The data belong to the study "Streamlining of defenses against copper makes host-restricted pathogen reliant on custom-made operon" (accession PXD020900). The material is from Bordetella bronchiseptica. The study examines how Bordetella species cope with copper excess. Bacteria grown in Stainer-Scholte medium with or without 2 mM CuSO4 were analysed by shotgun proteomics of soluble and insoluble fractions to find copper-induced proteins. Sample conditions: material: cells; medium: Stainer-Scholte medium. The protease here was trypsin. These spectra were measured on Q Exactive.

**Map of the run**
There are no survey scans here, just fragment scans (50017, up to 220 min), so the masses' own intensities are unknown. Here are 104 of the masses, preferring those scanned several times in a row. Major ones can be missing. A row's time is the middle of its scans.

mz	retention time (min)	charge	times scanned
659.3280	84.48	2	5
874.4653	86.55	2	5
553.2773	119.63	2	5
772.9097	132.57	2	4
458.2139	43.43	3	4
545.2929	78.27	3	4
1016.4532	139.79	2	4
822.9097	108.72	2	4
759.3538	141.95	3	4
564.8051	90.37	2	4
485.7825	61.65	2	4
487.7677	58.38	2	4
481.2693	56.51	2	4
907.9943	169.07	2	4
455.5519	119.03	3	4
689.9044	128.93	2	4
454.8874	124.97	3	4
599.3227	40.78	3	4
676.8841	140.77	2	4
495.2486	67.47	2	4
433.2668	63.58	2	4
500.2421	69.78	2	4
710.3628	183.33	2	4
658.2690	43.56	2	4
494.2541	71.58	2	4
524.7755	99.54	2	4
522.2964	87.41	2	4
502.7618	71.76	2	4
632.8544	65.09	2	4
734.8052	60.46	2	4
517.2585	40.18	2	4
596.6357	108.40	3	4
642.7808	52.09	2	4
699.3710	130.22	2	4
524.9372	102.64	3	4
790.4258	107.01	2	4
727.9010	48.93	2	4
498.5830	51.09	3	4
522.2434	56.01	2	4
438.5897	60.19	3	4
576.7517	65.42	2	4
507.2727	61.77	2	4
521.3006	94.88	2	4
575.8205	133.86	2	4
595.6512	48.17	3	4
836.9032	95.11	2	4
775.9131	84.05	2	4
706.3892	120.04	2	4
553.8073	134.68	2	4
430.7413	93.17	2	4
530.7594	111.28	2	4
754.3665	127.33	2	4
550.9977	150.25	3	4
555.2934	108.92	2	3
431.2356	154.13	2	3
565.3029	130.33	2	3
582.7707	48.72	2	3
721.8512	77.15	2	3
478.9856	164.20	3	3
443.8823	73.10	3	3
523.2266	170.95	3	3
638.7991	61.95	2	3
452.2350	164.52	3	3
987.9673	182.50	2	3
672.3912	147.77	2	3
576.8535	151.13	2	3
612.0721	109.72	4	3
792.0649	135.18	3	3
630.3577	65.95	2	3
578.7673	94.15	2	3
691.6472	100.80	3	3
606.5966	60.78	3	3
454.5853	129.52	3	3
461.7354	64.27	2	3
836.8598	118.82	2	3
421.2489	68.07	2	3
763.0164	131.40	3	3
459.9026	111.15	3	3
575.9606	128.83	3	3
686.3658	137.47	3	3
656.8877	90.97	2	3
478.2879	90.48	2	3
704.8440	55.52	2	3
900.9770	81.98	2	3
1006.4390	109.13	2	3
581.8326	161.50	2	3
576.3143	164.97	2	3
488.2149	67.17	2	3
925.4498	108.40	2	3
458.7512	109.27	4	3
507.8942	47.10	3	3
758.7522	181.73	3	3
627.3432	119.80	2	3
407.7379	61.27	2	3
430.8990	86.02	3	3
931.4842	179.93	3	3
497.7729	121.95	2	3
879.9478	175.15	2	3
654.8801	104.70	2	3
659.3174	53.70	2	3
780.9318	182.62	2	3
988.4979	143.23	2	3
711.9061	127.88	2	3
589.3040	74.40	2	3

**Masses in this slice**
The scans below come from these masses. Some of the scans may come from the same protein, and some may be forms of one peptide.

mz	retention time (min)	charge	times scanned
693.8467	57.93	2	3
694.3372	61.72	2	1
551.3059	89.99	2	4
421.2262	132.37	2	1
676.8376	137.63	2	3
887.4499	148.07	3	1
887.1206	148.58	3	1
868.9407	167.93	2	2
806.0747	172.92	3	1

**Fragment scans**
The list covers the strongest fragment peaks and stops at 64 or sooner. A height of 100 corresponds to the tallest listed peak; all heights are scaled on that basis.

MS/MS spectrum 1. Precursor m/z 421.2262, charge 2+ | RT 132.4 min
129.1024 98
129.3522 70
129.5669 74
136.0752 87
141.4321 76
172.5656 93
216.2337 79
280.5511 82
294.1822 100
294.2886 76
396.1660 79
Ranked matches:
  KWHGASR	low, 40%
Source protein: ABC transporter, permease protein (L490_3385, A0ABR4RH83), if the peptide is right
Identified fragments: no assignments

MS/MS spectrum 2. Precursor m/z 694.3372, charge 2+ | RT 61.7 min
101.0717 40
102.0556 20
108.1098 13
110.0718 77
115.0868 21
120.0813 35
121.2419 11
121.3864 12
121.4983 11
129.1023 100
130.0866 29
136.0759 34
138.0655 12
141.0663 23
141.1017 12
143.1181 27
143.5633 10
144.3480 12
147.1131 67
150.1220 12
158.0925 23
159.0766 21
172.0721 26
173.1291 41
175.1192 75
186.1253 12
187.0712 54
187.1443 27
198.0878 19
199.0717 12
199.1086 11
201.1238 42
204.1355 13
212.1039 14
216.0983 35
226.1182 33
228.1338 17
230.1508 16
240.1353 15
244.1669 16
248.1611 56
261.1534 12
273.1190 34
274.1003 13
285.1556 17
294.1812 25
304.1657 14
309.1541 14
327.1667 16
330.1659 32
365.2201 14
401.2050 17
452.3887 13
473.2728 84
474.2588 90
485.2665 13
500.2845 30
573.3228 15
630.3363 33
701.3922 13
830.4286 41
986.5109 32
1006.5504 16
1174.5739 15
Ranked matches:
  ADSQGVEQVPQ(+0.98)TK	high, 95%
Source protein: Fimbrial protein (L490_5450, A0ABR4RJ38)
Identified fragments:
- imm. Q, 101.0717
- imm. E, 102.0556
- y1-H2O, 129.1023
- y1-NH3, 130.0866
- y1, 147.1131
- a2, 159.0766
- b2, 187.0712
- y2-H2O, 230.1508
- y2, 248.1611
- int(SQG), 273.1190
- b3, 274.1003
- int(QGV), 285.1556
- y4, 474.2588
- y5, 573.3228
- y6, 701.3922
- y7, 830.4286
- y9, 986.5109

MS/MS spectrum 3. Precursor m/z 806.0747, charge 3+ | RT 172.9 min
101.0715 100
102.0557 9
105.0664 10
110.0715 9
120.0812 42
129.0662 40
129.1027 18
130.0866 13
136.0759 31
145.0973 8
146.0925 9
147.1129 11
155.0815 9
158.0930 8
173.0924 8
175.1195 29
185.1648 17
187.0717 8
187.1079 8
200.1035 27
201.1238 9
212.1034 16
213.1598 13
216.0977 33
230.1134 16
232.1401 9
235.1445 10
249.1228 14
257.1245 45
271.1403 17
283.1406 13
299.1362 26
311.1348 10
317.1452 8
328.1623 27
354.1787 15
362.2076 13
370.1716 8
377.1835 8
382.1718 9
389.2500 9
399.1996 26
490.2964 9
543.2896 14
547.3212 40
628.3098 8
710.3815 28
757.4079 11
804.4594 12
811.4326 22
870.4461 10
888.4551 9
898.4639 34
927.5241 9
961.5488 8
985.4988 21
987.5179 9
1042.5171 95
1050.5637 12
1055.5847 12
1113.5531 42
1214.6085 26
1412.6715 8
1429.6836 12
Ranked matches:
  GAQAAQTFLVSQTAGSSTYGTTLR	very high, 99%
Source protein: Fimbrial protein (L490_5450, A0ABR4RJ38)
Identified fragments:
- a2, 101.0715
- imm. F, 120.0812
- b2, 129.0662
- imm. Y, 136.0759
- int(TA-CO), 145.0973
- int(TA-H2O), 155.0815
- y1-NH3, 158.0930
- int(TA), 173.0924
- y1, 175.1195
- int(LV-CO), 185.1648
- int(VS), 187.1079
- int(AQ), 200.1035
- int(QT-H2O), 212.1034
- int(LV), 213.1598
- int(SQ), 216.0977
- int(QT), 230.1134
- int(TF), 249.1228
- b3, 257.1245
- int(AQA), 271.1403
- int(SQT-H2O), 299.1362
- b4-NH3, 311.1348
- int(SQT), 317.1452
- b4, 328.1623
- int(TFL), 362.2076
- int(QTF), 377.1835
- b5-NH3, 382.1718
- y3, 389.2500
- b5, 399.1996
- y4, 490.2964
- y5, 547.3212
- b7, 628.3098
- y6, 710.3815
- y7, 811.4326
- b9-H2O, 870.4461
- b9, 888.4551
- y8, 898.4639
- y9, 985.4988
- b10, 987.5179
- y10, 1042.5171
- y11, 1113.5531
- y12, 1214.6085
- y14-NH3, 1412.6715
- y14, 1429.6836

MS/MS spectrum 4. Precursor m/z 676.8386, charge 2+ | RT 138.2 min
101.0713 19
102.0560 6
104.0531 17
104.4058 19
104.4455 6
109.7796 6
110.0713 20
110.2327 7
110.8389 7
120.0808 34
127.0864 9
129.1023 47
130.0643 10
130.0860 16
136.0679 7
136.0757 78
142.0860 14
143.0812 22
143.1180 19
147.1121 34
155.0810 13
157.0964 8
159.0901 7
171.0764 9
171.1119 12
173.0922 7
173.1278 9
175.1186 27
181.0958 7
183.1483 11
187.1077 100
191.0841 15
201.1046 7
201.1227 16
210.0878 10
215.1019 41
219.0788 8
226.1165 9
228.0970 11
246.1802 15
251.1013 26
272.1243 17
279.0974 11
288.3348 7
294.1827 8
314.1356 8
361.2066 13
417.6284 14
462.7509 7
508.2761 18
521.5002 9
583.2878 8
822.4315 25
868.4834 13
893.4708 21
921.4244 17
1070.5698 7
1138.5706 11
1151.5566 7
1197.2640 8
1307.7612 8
Ranked matches:
  DVGSTAGGTVFDVK	very high, 99%
Source protein: Fimbrial protein (L490_5450, A0ABR4RJ38)
Identified fragments:
- imm. F, 120.0808
- y1-H2O, 129.1023
- y1-NH3, 130.0860
- y1, 147.1121
- a2, 187.1077
- b2, 215.1019
- y2, 246.1802
- b3, 272.1243
- y3, 361.2066
- y4, 508.2761
- y8, 822.4315
- y9, 893.4708
- y12, 1138.5706

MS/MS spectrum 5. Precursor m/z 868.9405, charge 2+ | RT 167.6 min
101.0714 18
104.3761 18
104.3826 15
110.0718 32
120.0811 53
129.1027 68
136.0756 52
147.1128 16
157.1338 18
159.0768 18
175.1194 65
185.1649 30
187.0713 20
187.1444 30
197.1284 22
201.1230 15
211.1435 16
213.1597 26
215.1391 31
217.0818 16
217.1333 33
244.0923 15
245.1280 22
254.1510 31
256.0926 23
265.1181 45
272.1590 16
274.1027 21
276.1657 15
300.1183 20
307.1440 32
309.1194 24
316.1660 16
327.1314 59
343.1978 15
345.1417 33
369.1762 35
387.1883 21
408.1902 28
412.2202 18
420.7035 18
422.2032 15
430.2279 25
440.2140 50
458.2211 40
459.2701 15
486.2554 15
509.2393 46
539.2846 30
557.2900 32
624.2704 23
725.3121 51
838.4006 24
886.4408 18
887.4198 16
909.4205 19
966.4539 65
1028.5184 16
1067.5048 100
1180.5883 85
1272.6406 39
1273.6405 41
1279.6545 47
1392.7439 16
Ranked matches:
  ADGTLVITGAITDTTC(+57.02)K	very high, 99%
Source protein: Fimbrial protein (L490_5450, A0ABR4RJ38)
Identified fragments:
- y1-H2O, 129.1027
- y1, 147.1128
- a2, 159.0768
- int(LV-CO), 185.1649
- b2, 187.0713
- int(TL-CO), 187.1444
- int(TL-H2O), 197.1284
- int(LV), 213.1597
- int(TL), 215.1391
- int(TD), 217.0818
- b3, 244.0923
- int(GTL-H2O), 254.1510
- int(DGT-H2O), 256.0926
- int(GTL), 272.1590
- int(DGT), 274.1027
- y2, 307.1440
- b4-H2O, 327.1314
- int(ITGA), 343.1978
- b4, 345.1417
- int(DGTL), 387.1883
- y3, 408.1902
- a5, 430.2279
- b5-H2O, 440.2140
- b5, 458.2211
- y4, 509.2393
- b6-H2O, 539.2846
- b6, 557.2900
- y5, 624.2704
- y6, 725.3121
- y7, 838.4006
- y9, 966.4539
- y10, 1067.5048
- y11, 1180.5883
- y12, 1279.6545
- y13, 1392.7439

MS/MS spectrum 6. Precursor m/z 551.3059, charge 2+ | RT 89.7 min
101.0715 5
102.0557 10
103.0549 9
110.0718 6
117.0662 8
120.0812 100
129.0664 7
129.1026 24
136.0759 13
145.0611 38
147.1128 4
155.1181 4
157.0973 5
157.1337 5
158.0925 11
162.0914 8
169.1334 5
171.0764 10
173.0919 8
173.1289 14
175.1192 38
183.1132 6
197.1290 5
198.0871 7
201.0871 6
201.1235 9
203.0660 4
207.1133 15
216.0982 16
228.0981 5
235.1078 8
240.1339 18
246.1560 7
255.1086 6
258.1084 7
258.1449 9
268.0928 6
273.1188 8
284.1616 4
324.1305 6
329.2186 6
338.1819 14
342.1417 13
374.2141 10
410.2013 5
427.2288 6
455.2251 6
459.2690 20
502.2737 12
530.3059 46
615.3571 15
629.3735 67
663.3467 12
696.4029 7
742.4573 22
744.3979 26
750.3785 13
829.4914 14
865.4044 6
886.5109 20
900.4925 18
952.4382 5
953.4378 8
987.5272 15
Ranked matches:
  SGAGSIVAGNLR	very high, 99%
Source protein: Fimbrial protein (L490_5450, A0ABR4RJ38)
Identified fragments:
- a2, 117.0662
- b2, 145.0611
- y1-NH3, 158.0925
- y1, 175.1192
- b3-H2O, 198.0871
- b3, 216.0982
- int(GSI-H2O), 240.1339
- b4-H2O, 255.1086
- int(GSI), 258.1449
- b4, 273.1188
- b5-H2O, 342.1417
- b6-H2O, 455.2251
- y4, 459.2690
- y5, 530.3059
- y6, 629.3735
- y7, 742.4573
- y8, 829.4914
- y9, 886.5109
Probable co-eluting peptide: FSDSPVEYR, charge 2, m/z 550.26; its peaks: b2 235.1078, y2 338.1819, y5 663.3467, y6 750.3785, y7 865.4044, y8 952.4382

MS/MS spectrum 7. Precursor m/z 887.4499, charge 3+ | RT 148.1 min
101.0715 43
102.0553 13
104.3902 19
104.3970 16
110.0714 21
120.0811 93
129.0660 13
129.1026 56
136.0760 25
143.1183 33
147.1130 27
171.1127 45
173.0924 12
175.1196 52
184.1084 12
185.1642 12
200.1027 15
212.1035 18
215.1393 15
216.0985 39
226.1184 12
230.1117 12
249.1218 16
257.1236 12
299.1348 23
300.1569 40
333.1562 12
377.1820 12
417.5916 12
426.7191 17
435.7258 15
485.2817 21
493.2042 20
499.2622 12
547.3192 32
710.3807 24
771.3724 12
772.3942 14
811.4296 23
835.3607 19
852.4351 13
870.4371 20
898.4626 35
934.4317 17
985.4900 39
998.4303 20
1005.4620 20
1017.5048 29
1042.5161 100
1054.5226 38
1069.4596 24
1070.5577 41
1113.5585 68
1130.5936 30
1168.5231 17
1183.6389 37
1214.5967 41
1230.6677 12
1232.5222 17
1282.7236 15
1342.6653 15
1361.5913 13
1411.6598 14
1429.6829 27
Ranked matches:
  NKGAQAAQTFLVSQTAGSSTYGTTLR selected as M+2	high, 85%
Source protein: Fimbrial protein (L490_5450, A0ABR4RJ38)
Identified fragments:
- imm. Q, 101.0715
- imm. F, 120.0811
- int(GA), 129.0660
- imm. Y, 136.0760
- int(TA), 173.0924
- y1, 175.1196
- int(AQ), 200.1027
- int(QT-H2O), 212.1035
- int(TL), 215.1393
- int(SQ), 216.0985
- b2-NH3, 226.1184
- int(QT), 230.1117
- int(TF), 249.1218
- int(GAQ), 257.1236
- int(QTF), 377.1820
- b9-H2O 2+, 426.7191
- b9 2+, 435.7258
- b5, 499.2622
- y5, 547.3192
- y6, 710.3807
- y7, 811.4296
- b9-H2O, 852.4351
- b9, 870.4371
- y8, 898.4626
- y9, 985.4900
- b10, 1017.5048
- y10, 1042.5161
- y11, 1113.5585
- b11, 1130.5936
- y12, 1214.5967
- y13, 1342.6653
- y14-H2O, 1411.6598
- y14, 1429.6829

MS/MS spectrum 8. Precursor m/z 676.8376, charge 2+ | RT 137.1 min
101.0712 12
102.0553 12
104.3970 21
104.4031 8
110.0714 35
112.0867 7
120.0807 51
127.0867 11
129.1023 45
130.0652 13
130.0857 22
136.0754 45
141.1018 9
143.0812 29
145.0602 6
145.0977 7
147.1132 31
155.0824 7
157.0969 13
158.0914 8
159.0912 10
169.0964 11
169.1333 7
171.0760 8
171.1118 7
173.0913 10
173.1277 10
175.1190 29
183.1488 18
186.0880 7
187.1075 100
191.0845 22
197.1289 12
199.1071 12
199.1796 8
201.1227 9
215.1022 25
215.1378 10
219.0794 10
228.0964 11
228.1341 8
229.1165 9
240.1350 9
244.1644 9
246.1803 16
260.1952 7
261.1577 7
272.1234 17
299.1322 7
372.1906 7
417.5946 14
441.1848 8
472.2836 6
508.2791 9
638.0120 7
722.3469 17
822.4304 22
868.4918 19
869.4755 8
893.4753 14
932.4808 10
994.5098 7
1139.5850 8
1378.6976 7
The same precursor as scan 4. Recurring here: scan 4's b2, b3, y1, y2, y4, y8 and y9.
Ranked matches:
  DVGSTAGGTVFDVK	very high, 99%
Source protein: Fimbrial protein (L490_5450, A0ABR4RJ38)
Identified fragments:
- imm. F, 120.0807
- y1-H2O, 129.1023
- y1-NH3, 130.0857
- y1, 147.1132
- int(AGG), 186.0880
- a2, 187.1075
- b2, 215.1022
- y2, 246.1803
- b3, 272.1234
- y4, 508.2791
- y8, 822.4304
- y9, 893.4753
- y10, 994.5098

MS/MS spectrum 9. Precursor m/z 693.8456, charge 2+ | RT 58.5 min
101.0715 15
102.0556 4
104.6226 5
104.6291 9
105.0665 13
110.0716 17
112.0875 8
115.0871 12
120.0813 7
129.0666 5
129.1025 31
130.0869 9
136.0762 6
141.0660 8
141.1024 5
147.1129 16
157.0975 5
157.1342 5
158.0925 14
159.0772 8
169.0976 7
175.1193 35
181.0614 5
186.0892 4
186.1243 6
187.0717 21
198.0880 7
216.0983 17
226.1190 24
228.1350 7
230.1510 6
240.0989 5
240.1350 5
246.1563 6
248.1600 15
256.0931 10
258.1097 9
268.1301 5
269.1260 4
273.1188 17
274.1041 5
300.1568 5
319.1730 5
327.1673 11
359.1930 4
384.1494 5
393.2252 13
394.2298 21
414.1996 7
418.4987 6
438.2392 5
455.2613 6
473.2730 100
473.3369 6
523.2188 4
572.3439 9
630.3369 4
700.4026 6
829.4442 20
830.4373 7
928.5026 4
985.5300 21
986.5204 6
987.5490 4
Compared with scan 2, this peptide measures about 0.98 Da lighter. Shared peaks include that scan's b2, b3, y1 and y2. Moved by the same mass: that scan's y4 to 473.2730, y5 to 572.3439, y6 to 700.4026, y7 to 829.4442, y9 to 985.5300.
Ranked matches:
  ADSQGVEQVPQTK	very high, 99%
Source protein: Fimbrial protein (L490_5450, A0ABR4RJ38)
Identified fragments:
- imm. Q, 101.0715
- imm. E, 102.0556
- y1-H2O, 129.1025
- y1-NH3, 130.0869
- y1, 147.1129
- a2, 159.0772
- b2, 187.0717
- y2-H2O, 230.1510
- y2, 248.1600
- b3-H2O, 256.0931
- int(SQG), 273.1188
- b3, 274.1041
- int(PQT), 327.1673
- y3-NH3, 359.1930
- b4-H2O, 384.1494
- int(QGVE), 414.1996
- y4-H2O, 455.2613
- y4, 473.2730
- y5, 572.3439
- y6, 700.4026
- y7, 829.4442
- y8, 928.5026
- y9, 985.5300

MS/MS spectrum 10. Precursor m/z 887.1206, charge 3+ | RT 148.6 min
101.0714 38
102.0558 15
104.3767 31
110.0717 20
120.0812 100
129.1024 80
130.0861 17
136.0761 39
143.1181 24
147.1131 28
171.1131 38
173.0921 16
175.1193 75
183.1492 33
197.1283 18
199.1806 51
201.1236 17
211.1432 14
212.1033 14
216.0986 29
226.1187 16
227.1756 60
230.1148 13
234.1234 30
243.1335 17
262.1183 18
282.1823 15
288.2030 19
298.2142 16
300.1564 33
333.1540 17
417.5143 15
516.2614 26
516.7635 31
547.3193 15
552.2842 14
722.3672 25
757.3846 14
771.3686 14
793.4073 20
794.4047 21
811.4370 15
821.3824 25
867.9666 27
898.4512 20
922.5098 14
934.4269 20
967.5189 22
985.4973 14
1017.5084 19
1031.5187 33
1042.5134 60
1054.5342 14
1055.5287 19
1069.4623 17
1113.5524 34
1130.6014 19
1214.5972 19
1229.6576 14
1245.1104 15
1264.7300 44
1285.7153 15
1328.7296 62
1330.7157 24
Ranked matches:
  NKGAQAAQTFLVSQTAGSSTYGTTLR selected as M+1	high, 90%
Source protein: Fimbrial protein (L490_5450, A0ABR4RJ38)
Identified fragments:
- imm. Q, 101.0714
- imm. F, 120.0812
- imm. Y, 136.0761
- y1, 175.1193
- int(TAG-H2O), 212.1033
- int(AGS), 216.0986
- b2-NH3, 226.1187
- int(TAG), 230.1148
- y2, 288.2030
- y5, 547.3193
- b6-H2O, 552.2842
- y7-H2O, 793.4073
- y7-NH3, 794.4047
- y7, 811.4370
- y8, 898.4512
- y9, 985.4973
- b10, 1017.5084
- y10, 1042.5134
- y11, 1113.5524
- b11, 1130.6014
- y12, 1214.5972
- b12, 1229.6576

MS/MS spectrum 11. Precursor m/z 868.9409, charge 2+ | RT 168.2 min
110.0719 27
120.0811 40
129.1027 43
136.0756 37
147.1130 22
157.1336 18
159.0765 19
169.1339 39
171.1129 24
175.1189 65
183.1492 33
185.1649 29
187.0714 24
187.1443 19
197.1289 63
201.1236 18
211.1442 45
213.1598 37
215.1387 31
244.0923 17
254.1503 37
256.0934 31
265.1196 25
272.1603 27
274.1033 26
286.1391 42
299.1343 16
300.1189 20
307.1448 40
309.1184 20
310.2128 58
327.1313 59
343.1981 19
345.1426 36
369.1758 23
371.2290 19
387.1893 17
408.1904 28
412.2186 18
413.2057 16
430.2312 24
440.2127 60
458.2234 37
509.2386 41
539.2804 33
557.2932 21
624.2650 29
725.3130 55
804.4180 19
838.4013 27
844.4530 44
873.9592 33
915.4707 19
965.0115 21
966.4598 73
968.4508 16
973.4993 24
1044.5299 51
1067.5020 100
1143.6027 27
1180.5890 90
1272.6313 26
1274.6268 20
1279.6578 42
Same precursor as scan 5. The peaks in common include scan 5's y4, y5, y6, y7, y9, y10, y11 and y12.
Ranked matches:
  ADGTLVITGAITDTTC(+57.02)K	very high, 99%
Source protein: Fimbrial protein (L490_5450, A0ABR4RJ38)
Identified fragments:
- y1-H2O, 129.1027
- y1, 147.1130
- a2, 159.0765
- b2, 187.0714
- b3, 244.0923
- int(GTL-H2O), 254.1503
- int(DGT-H2O), 256.0934
- int(GTL), 272.1603
- int(DGT), 274.1033
- y2, 307.1448
- b4-H2O, 327.1313
- int(ITGA), 343.1981
- b4, 345.1426
- int(GTLV), 371.2290
- int(DGTL), 387.1893
- y3, 408.1904
- a5, 430.2312
- b5-H2O, 440.2127
- b5, 458.2234
- y4, 509.2386
- b6-H2O, 539.2804
- b6, 557.2932
- y5, 624.2650
- y6, 725.3130
- y7, 838.4013
- y9, 966.4598
- y10, 1067.5020
- y11, 1180.5890
- y12, 1279.6578

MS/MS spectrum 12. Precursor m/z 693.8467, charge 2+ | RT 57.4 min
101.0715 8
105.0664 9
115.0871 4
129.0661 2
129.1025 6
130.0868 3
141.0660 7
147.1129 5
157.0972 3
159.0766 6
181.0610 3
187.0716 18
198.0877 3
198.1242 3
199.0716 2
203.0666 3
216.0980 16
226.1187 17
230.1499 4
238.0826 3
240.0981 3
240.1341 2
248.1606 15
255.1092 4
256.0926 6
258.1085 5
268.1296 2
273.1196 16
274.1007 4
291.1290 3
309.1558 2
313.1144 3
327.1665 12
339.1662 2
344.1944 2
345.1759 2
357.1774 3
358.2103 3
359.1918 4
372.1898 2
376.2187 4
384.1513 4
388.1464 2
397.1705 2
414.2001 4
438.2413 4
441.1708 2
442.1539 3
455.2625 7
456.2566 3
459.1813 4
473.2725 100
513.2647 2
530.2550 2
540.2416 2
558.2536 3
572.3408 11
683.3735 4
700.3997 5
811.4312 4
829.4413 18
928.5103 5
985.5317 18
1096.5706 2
Same precursor as scan 9. Shared peaks include scan 9's y1, y2, y4, y5, y6, y7, y8 and y9.
Ranked matches:
  ADSQGVEQVPQTK	very high, 99%
Source protein: Fimbrial protein (L490_5450, A0ABR4RJ38)
Identified fragments:
- imm. Q, 101.0715
- y1-H2O, 129.1025
- y1-NH3, 130.0868
- y1, 147.1129
- int(GV), 157.0972
- a2, 159.0766
- b2, 187.0716
- int(SQ-H2O), 198.0877
- int(PQ-CO), 198.1242
- int(DS), 203.0666
- int(SQ), 216.0980
- int(PQ), 226.1187
- y2-H2O, 230.1499
- int(EQ-H2O), 240.0981
- y2, 248.1606
- int(SQG-H2O), 255.1092
- b3-H2O, 256.0926
- int(EQ), 258.1085
- int(SQG), 273.1196
- b3, 274.1007
- int(PQT-H2O), 309.1558
- int(PQT), 327.1665
- int(VEQ-H2O), 339.1662
- int(VEQ), 357.1774
- y3-H2O, 358.2103
- y3-NH3, 359.1918
- int(SQGV), 372.1898
- y3, 376.2187
- b4-H2O, 384.1513
- int(DSQG), 388.1464
- int(QGVE), 414.2001
- b5-H2O, 441.1708
- b5-NH3, 442.1539
- y4-H2O, 455.2625
- b5, 459.1813
- y4, 473.2725
- a6, 530.2550
- b6-H2O, 540.2416
- b6, 558.2536
- y5, 572.3408
- y6-NH3, 683.3735
- y6, 700.3997
- y7-H2O, 811.4312
- y7, 829.4413
- y8, 928.5103
- y9, 985.5317
- y10-NH3, 1096.5706

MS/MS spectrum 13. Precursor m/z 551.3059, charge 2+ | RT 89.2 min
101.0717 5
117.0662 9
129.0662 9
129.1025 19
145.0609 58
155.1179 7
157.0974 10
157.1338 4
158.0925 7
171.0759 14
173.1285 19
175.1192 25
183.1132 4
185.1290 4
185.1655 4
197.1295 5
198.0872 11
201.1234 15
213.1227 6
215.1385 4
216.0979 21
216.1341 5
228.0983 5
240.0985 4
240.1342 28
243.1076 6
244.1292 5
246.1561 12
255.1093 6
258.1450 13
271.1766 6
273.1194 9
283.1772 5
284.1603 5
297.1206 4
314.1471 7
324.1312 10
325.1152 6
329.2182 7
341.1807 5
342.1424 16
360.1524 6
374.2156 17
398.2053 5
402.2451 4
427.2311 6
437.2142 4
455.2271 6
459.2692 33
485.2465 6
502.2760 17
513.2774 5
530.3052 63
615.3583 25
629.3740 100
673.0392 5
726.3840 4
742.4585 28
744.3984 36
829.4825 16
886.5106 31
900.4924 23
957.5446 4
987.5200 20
The same precursor as scan 6. Shared peaks include scan 6's b4, y1, y4, y5, y6, y7, y8 and y9.
Ranked matches:
  SGAGSIVAGNLR	very high, 99%
Source protein: Fimbrial protein (L490_5450, A0ABR4RJ38)
Identified fragments:
- int(GA-CO), 101.0717
- a2, 117.0662
- int(GA), 129.0662
- b2, 145.0609
- y1-NH3, 158.0925
- y1, 175.1192
- b3-H2O, 198.0872
- b3, 216.0979
- int(AGN), 243.1076
- b4-H2O, 255.1093
- y2-NH3, 271.1766
- b4, 273.1194
- b5-H2O, 342.1424
- b5, 360.1524
- y3, 402.2451
- b6-H2O, 455.2271
- y4, 459.2692
- y5-NH3, 513.2774
- y5, 530.3052
- y6, 629.3740
- y7, 742.4585
- y8, 829.4825
- y9, 886.5106
- y10, 957.5446
Probable co-eluting peptide: LSGVELQGAAR, charge 2, m/z 550.81; its peaks: b2 201.1234, y2 246.1561, b3 258.1450, y4 374.2156, y5 502.2760, y6 615.3583, y7 744.3984, y9 900.4924, y10 987.5200

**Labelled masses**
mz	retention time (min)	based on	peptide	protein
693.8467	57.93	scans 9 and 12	ADSQGVEQVPQTK	Fimbrial protein (A0ABR4RJ38)
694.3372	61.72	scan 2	ADSQGVEQVPQ(+0.98)TK	Fimbrial protein (A0ABR4RJ38)
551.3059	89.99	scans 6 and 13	SGAGSIVAGNLR	Fimbrial protein (A0ABR4RJ38)
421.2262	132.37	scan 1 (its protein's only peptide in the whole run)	KWHGASR (only a guess)	ABC transporter, permease protein (A0ABR4RH83), if the peptide is right (rests on one peptide)
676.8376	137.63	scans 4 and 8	DVGSTAGGTVFDVK	Fimbrial protein (A0ABR4RJ38)
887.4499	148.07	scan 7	NKGAQAAQTFLVSQTAGSSTYGTTLR selected as M+2	Fimbrial protein (A0ABR4RJ38)
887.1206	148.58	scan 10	NKGAQAAQTFLVSQTAGSSTYGTTLR selected as M+1	Fimbrial protein (A0ABR4RJ38)
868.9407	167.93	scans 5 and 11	ADGTLVITGAITDTTC(+57.02)K	Fimbrial protein (A0ABR4RJ38)
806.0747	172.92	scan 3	GAQAAQTFLVSQTAGSSTYGTTLR	Fimbrial protein (A0ABR4RJ38)

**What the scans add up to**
- Scans 2, 3, 4, 5, 6, 7, 8, 9, 10, 11, 12 and 13: 6 peptides of Fimbrial protein (L490_5450, A0ABR4RJ38). These scans cover residues 10-26, 50-63, 98-110, 131-156 and 164-175 of its 185 residues.